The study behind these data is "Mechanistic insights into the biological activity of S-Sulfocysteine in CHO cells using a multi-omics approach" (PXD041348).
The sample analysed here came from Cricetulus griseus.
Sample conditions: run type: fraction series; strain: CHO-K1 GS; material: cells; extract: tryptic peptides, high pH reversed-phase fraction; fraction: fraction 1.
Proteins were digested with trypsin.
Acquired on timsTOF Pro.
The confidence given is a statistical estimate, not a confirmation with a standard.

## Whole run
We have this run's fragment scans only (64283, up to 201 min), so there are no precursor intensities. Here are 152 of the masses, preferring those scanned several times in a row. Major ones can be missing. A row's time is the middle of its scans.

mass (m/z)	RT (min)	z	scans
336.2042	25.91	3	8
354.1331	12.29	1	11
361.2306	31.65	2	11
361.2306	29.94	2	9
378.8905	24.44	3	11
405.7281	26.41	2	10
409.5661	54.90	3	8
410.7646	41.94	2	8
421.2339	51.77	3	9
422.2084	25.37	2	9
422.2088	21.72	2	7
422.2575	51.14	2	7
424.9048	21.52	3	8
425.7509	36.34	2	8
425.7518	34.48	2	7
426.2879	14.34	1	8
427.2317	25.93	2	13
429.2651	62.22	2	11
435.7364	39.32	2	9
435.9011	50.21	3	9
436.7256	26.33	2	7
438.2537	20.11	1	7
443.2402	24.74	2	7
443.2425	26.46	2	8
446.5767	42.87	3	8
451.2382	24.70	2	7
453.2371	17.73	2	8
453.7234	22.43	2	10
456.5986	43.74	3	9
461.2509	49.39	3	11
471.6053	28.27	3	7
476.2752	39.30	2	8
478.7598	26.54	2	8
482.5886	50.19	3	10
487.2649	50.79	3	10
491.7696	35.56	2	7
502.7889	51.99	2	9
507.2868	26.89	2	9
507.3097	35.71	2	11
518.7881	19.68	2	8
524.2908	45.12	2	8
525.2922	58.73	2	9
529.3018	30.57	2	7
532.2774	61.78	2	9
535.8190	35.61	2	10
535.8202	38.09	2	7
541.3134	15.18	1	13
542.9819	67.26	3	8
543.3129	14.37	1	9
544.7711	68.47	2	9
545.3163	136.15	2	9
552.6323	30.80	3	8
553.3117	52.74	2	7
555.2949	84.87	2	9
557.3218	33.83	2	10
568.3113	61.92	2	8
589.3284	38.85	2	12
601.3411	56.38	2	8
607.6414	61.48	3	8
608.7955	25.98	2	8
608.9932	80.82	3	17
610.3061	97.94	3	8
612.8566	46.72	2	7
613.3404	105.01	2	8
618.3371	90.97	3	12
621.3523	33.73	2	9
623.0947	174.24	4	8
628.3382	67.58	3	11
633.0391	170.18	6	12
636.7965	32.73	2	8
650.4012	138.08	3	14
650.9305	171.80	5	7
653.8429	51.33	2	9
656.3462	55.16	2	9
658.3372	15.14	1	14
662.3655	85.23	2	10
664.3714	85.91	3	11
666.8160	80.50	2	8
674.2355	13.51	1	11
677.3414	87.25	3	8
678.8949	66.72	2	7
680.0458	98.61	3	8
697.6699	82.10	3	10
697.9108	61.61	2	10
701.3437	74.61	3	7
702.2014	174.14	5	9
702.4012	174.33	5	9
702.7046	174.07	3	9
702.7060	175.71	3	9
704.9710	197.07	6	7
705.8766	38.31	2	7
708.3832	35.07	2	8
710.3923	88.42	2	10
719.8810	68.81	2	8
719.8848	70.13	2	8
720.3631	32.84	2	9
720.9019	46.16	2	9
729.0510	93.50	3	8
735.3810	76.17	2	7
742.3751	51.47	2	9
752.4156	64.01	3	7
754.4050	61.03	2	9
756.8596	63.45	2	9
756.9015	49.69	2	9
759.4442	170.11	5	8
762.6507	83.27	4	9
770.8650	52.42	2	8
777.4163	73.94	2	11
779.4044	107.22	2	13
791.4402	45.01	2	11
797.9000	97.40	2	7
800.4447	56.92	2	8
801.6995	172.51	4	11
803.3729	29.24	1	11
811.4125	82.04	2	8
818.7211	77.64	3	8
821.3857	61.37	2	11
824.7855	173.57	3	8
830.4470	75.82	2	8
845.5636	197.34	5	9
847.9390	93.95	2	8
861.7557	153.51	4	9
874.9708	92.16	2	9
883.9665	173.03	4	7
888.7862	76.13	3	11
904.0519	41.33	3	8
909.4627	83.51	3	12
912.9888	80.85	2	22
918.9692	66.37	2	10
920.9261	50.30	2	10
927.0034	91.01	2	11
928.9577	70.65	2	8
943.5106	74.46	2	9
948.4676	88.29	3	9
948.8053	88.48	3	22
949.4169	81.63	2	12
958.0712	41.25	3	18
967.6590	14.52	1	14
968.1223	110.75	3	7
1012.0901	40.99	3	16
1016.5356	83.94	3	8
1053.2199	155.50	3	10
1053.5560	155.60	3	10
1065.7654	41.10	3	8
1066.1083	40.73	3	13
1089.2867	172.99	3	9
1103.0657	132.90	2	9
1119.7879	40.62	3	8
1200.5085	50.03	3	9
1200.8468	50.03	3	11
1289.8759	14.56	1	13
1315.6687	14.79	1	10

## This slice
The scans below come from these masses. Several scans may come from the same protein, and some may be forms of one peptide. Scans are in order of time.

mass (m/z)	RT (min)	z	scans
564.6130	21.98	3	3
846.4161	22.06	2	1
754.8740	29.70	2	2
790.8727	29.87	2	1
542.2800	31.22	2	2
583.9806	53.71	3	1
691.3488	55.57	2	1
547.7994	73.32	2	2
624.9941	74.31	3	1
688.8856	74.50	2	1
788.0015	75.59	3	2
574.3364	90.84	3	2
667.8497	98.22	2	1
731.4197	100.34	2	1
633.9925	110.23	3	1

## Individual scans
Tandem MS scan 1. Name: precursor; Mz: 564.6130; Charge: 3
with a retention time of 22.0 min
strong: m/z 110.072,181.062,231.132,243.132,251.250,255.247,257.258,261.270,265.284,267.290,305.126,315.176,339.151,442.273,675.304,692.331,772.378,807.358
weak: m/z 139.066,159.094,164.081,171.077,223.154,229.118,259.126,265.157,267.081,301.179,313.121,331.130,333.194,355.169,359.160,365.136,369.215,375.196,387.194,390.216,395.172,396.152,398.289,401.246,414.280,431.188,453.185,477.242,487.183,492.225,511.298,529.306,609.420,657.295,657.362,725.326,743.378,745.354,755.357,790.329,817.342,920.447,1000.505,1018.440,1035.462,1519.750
Leading candidate: [+304.2071]-HSQDLDQSSQSR
Match confidence: 0.99
Ion assignments:
390.216	y3
477.242	y4
692.331	y6
807.358	y7
920.447	y8
1035.462	y9
442.273	b1
529.306	b2
265.157	b2++
657.362	b3
772.378	b4
1000.505	b6
675.304	y6-NH3
790.329	y7-NH3
395.172	y7-H2O++
1018.440	y9-NH3
511.298	b2-H2O
755.357	b4-NH3
414.280	a1
431.188	internal-QSSQ
110.072	immonium H

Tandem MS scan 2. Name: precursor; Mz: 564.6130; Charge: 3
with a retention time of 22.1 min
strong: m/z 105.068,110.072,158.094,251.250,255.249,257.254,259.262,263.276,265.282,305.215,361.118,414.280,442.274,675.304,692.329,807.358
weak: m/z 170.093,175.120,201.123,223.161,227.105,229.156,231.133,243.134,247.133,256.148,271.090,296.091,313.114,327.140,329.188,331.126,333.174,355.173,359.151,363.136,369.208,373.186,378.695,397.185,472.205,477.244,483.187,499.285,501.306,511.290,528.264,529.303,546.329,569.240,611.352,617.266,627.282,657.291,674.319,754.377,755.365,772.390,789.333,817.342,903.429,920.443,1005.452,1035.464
The same precursor as scan 1 and at about the same time. The peaks in common include scan 1's b1, b2, b4, y4, y6, y7, y8 and y9.
Leading candidate: [+304.2071]-HSQDLDQSSQSR
Match confidence: 0.99
Ion assignments:
175.120	y1
477.244	y4
692.329	y6
807.358	y7
920.443	y8
1035.464	y9
442.274	b1
529.303	b2
329.188	b3++
772.390	b4
158.094	y1-NH3
373.186	y3-NH3
674.319	y6-H2O
675.304	y6-NH3
789.333	y7-H2O
903.429	y8-NH3
617.266	y11-NH3++
511.290	b2-H2O
256.148	b2-H2O++
754.377	b4-H2O
755.365	b4-NH3
414.280	a1
501.306	a2
313.114	internal-SQD-H2O
331.126	internal-SQD
472.205	internal-QDLD
110.072	immonium H
305.215	tag ion

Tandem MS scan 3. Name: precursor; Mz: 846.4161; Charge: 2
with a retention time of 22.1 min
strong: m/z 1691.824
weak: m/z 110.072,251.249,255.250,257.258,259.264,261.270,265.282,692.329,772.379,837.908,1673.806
Leading candidate: [+304.2071]-HSQDLDQSSQSR
Match confidence: 0.60
Other contenders: other, probability 0.40
Ion assignments:
692.329	y6
772.379	b4
837.908	parent-NH3++
1691.824	parent
110.072	immonium H

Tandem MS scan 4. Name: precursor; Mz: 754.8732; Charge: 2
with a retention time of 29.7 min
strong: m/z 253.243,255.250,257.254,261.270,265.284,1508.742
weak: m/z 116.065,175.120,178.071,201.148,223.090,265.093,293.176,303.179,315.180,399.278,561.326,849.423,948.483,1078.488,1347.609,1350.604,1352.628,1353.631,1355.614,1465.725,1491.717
Leading candidate: [+304.2071]-QQC[+57.0215]QVEEQR
Match confidence: 0.90
Ion assignments:
175.120	y1
303.179	y2
561.326	b2
849.423	b4
948.483	b5
1508.742	parent

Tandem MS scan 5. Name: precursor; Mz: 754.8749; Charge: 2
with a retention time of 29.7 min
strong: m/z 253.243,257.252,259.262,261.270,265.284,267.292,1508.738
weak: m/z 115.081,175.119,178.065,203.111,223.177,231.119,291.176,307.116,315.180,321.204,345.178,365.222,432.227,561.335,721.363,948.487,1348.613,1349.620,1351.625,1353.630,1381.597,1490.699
Same precursor as scan 4 and at about the same time. The peaks in common include scan 4's b2, b5 and y1.
Leading candidate: [+304.2071]-QQC[+57.0215]QVEEQR
Match confidence: 0.90
Ion assignments:
175.119	y1
432.227	y3
561.335	b2
721.363	b3
948.487	b5
1508.738	parent

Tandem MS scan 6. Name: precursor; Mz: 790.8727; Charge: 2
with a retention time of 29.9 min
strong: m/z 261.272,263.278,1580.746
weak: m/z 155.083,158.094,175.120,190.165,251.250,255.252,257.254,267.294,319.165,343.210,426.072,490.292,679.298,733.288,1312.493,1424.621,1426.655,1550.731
Leading candidate: [+304.2071]-AGGPGEESSADGSR
Match confidence: 0.60
Other contenders: other, probability 0.40
Ion assignments:
175.120	y1
679.298	y7
490.292	b3
158.094	y1-NH3
1580.746	parent

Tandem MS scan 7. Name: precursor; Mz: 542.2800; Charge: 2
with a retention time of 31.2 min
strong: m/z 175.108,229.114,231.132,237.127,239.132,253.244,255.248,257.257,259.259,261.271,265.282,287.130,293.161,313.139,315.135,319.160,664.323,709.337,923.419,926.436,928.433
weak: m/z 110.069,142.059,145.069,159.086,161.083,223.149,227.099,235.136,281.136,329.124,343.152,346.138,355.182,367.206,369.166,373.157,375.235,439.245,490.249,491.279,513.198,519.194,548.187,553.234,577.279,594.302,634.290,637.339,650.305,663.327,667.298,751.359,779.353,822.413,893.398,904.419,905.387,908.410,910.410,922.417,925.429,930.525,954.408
Leading candidate: [+304.2071]-DSSDISR
Match confidence: 0.90
Ion assignments:
375.235	y3
664.323	y6
594.302	b3
709.337	b4
822.413	b5

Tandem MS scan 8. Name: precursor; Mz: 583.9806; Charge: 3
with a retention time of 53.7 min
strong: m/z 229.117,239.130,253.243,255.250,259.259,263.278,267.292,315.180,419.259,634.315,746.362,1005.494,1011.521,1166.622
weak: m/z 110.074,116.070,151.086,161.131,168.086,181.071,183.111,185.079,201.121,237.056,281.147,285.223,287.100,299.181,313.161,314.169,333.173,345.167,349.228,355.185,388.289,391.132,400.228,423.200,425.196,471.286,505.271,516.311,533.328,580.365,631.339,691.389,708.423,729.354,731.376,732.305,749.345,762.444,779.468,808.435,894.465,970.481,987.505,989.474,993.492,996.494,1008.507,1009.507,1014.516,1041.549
Leading candidate: [+304.2071]-NPDDPQAQEK[+304.2071]
Match confidence: 0.90
Ion assignments:
580.365	y2
708.423	y3
779.468	y4
419.259	b1
516.311	b2
631.339	b3
746.362	b4

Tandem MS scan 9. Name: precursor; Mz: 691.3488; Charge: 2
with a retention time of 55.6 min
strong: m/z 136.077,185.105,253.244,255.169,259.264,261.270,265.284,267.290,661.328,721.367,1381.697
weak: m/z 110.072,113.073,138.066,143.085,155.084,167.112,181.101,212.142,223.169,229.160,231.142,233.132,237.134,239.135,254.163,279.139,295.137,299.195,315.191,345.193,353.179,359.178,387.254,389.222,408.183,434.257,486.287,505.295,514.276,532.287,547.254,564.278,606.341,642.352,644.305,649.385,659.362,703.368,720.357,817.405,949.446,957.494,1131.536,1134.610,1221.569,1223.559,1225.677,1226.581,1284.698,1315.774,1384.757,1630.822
Leading candidate: [+304.2071]-EATDPRPYE
Match confidence: 0.99
Ion assignments:
564.278	y4
661.328	y5
434.257	b1
505.295	b2
606.341	b3
721.367	b4
547.254	y4-NH3
644.305	y5-NH3
957.494	b6-NH3
1381.697	parent
514.276	internal-PRPY
136.077	immonium Y

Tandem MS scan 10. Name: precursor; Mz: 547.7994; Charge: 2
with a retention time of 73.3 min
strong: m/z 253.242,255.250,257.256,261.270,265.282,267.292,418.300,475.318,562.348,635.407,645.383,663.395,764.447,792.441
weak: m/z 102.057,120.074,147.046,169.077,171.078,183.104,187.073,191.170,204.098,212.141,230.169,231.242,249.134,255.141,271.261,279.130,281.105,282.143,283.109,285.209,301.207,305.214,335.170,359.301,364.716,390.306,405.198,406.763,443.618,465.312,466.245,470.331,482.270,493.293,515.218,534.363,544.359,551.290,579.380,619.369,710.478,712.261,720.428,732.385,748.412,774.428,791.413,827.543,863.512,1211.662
Leading candidate: [+304.2071]-LGSTEVAN
Match confidence: 0.90
Ion assignments:
204.098	y2
418.300	b1
475.318	b2
562.348	b3
663.395	b4
792.441	b5
187.073	y2-NH3
645.383	b4-H2O
774.428	b5-H2O
390.306	a1
534.363	a3
635.407	a4
764.447	a5
305.214	tag ion

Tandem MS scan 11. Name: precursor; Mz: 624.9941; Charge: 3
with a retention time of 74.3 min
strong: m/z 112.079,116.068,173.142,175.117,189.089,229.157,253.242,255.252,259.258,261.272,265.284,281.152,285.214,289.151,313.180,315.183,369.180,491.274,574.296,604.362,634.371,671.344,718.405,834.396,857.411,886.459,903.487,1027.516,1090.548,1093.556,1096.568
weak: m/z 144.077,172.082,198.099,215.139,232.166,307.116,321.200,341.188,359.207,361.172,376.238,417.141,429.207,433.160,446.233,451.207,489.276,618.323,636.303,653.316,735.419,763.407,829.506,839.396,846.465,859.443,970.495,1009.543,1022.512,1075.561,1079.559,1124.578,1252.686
Leading candidate: [+304.2071]-ADLNQGIGEPQSPSR
Match confidence: 0.99
Ion assignments:
175.117	y1
359.207	y3
446.233	y4
574.296	y5
671.344	y6
857.411	y8
429.207	y8++
970.495	y9
1027.516	y10
491.274	b2
604.362	b3
718.405	b4
846.465	b5
903.487	b6
341.188	y3-H2O
839.396	y8-H2O
886.459	b6-NH3

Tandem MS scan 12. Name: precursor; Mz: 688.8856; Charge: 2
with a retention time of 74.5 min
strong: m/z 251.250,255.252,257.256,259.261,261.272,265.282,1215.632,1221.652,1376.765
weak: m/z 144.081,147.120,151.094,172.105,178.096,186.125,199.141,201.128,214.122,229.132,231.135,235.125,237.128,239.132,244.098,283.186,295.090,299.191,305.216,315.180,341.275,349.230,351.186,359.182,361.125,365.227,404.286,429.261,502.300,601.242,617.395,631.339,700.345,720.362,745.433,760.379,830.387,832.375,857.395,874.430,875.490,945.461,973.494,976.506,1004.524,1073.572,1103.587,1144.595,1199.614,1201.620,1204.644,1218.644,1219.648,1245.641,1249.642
Leading candidate: [+304.2071]-VVNEEEVVR
Match confidence: 0.90
Ion assignments:
502.300	y4
631.339	y5
760.379	y6
874.430	y7
973.494	y8
404.286	b1
617.395	b3
875.490	b5
1004.524	b6
1103.587	b7
857.395	y7-NH3
1376.765	parent
305.216	tag ion

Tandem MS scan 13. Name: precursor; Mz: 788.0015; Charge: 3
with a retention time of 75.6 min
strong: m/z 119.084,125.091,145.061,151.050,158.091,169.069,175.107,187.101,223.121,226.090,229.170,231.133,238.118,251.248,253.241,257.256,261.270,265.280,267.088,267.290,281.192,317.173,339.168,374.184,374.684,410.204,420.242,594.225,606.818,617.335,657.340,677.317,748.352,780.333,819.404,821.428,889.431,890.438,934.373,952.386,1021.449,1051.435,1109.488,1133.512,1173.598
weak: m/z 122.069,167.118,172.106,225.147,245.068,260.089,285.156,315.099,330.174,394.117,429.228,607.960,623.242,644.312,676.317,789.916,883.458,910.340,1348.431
Leading candidate: [+304.2071]-DPC[+57.0215]AAAC[+57.0215]TC[+57.0215]VGDSVDC[+57.0215]SGR
Match confidence: 0.99
Ion assignments:
594.225	y5
780.333	y7
952.386	y9
1051.435	y10
420.242	b1
677.317	b3
748.352	b4
819.404	b5
890.438	b6
158.091	y1-NH3
934.373	y9-H2O
1133.512	b8-H2O
260.089	internal-GDS

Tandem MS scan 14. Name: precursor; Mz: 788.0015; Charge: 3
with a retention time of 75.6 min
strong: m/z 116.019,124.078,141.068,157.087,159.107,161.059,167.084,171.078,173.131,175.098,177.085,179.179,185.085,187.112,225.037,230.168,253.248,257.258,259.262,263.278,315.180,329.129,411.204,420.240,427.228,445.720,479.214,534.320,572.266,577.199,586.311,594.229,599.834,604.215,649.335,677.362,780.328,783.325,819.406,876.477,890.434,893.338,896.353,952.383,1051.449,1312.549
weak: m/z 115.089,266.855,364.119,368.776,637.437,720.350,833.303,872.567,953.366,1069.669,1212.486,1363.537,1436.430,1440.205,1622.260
The same precursor as scan 13 and at about the same time. Shared peaks include that scan's b1, b5, b6, y5, y7, y9 and y10.
Leading candidate: [+304.2071]-DPC[+57.0215]AAAC[+57.0215]TC[+57.0215]VGDSVDC[+57.0215]SGR
Match confidence: 0.90
Ion assignments:
594.229	y5
780.328	y7
952.383	y9
1051.449	y10
1312.549	y12
420.240	b1
819.406	b5
890.434	b6
577.199	y5-NH3
649.335	a3
329.129	internal-PC[+57.0215]A

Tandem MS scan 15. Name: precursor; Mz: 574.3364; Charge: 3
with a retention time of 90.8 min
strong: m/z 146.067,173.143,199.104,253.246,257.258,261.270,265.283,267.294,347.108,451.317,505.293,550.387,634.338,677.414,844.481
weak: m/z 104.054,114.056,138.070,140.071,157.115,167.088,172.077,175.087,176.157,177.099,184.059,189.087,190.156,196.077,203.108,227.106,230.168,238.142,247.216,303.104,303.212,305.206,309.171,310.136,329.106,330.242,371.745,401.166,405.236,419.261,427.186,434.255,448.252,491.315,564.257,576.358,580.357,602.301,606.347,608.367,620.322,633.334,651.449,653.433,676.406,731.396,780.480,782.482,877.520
Leading candidate: [+304.2071]-EAEPLPETVK[+304.2071]
Match confidence: 0.99
Ion assignments:
451.317	y1
550.387	y2
651.449	y3
780.480	y4
877.520	y5
434.255	b1
505.293	b2
634.338	b3
731.396	b4
844.481	b5
606.347	a3

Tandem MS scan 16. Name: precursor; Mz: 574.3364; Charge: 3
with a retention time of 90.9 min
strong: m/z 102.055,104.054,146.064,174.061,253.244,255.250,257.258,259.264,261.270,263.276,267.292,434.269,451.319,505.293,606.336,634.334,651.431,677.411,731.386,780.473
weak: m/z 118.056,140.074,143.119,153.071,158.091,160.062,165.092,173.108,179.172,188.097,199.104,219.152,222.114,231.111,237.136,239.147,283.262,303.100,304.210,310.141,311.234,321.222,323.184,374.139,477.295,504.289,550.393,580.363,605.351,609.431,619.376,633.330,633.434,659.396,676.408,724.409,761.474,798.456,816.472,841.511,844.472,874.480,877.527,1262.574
Same precursor as scan 15 and at about the same time. Recurring here: that scan's b2, b3, b4, b5, y1, y2, y4 and y5.
Leading candidate: [+304.2071]-EAEPLPETVK[+304.2071]
Match confidence: 0.99
Ion assignments:
451.319	y1
550.393	y2
651.431	y3
780.473	y4
877.527	y5
505.293	b2
634.334	b3
731.386	b4
844.472	b5
477.295	a2
606.336	a3
816.472	a5
102.055	immonium E

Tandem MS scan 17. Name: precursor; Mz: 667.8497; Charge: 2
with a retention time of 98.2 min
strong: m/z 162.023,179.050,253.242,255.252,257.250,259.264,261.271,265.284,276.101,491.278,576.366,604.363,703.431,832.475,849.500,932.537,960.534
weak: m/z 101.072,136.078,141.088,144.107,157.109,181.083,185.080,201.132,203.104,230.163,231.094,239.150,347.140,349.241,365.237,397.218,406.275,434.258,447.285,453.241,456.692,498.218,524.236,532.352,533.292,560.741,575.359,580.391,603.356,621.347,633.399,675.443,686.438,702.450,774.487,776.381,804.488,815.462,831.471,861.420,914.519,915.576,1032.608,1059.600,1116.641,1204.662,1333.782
Leading candidate: [+304.2071]-EGIVEQVPC[+57.0215]
Match confidence: 0.99
Ion assignments:
179.050	y1
276.101	y2
434.258	b1
491.278	b2
604.363	b3
703.431	b4
832.475	b5
960.534	b6
1059.600	b7
576.366	a3
932.537	a6
101.072	immonium Q

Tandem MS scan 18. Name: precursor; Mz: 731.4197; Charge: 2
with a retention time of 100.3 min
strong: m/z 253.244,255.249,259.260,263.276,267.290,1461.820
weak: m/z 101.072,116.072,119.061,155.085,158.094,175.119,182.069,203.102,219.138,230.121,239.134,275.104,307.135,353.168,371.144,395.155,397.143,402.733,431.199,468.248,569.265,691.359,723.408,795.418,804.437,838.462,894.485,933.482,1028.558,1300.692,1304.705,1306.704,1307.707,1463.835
Leading candidate: [+304.2071]-EQELELLQR
Match confidence: 0.90
Ion assignments:
175.119	y1
1028.558	y8
691.359	b3
804.437	b4
933.482	b5
158.094	y1-NH3
1461.820	parent
101.072	immonium Q

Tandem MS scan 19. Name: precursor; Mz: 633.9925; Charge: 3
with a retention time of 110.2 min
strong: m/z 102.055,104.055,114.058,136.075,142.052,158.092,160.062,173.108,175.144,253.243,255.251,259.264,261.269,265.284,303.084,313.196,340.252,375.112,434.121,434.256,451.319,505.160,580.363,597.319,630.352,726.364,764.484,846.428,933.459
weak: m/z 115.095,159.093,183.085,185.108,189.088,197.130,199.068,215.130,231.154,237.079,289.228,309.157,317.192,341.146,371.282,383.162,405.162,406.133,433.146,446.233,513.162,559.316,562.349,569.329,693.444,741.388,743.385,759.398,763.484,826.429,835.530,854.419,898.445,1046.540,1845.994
Leading candidate: [+304.2071]-EYEQLSSEALEAAR
Match confidence: 0.99
Ion assignments:
317.192	y3
446.233	y4
559.316	y5
630.352	y6
759.398	y7
846.428	y8
933.459	y9
1046.540	y10
434.256	b1
597.319	b2
726.364	b3
854.419	b4
158.092	y1-NH3
741.388	y7-H2O
569.329	a2
826.429	a4
102.055	immonium E
136.075	immonium Y

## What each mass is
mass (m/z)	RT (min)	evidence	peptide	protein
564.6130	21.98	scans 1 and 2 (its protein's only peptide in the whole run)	[+304.2071]-HSQDLDQSSQSR	B3glct (rests on one peptide)
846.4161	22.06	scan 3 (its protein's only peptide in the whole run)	[+304.2071]-HSQDLDQSSQSR (uncertain)	B3glct, if the peptide is right (rests on one peptide)
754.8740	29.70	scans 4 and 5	[+304.2071]-QQC[+57.0215]QVEEQR	Gcc1
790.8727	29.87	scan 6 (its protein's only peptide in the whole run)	[+304.2071]-AGGPGEESSADGSR (uncertain)	Kinase (A0A8C2L7X1), if the peptide is right (rests on one peptide)
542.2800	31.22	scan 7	[+304.2071]-DSSDISR	Chm
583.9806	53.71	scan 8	[+304.2071]-NPDDPQAQEK[+304.2071]	DnaJ homolog subfamily B member 11 (G3HYG7)
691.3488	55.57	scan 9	[+304.2071]-EATDPRPYE	Capza2
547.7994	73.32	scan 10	[+304.2071]-LGSTEVAN	Ythdf2
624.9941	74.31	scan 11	[+304.2071]-ADLNQGIGEPQSPSR	Chymotrypsin-C-like protein (A0A061IEE2)
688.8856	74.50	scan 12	[+304.2071]-VVNEEEVVR	Putative small subunit processome component 20 like protein (A0A061IKS1)
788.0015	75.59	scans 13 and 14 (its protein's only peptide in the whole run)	[+304.2071]-DPC[+57.0215]AAAC[+57.0215]TC[+57.0215]VGDSVDC[+57.0215]SGR	Lrig1 (rests on one peptide)
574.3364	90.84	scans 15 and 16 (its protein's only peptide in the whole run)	[+304.2071]-EAEPLPETVK[+304.2071]	Med6 (rests on one peptide)
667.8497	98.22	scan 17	[+304.2071]-EGIVEQVPC[+57.0215]	Chm
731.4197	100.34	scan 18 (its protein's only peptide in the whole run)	[+304.2071]-EQELELLQR	Splicing factor Cactin (A0A8C2MZZ2) (rests on one peptide)
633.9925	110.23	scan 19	[+304.2071]-EYEQLSSEALEAAR	60S ribosomal protein L10-like (A0A9J7GMM9)

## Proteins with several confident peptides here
- Scans 7 and 17: 2 peptides of Rab proteins geranylgeranyltransferase component A 1 (Chm, A0A9J7K169). These scans cover residues 289-297 and 577-583 of its 674 residues.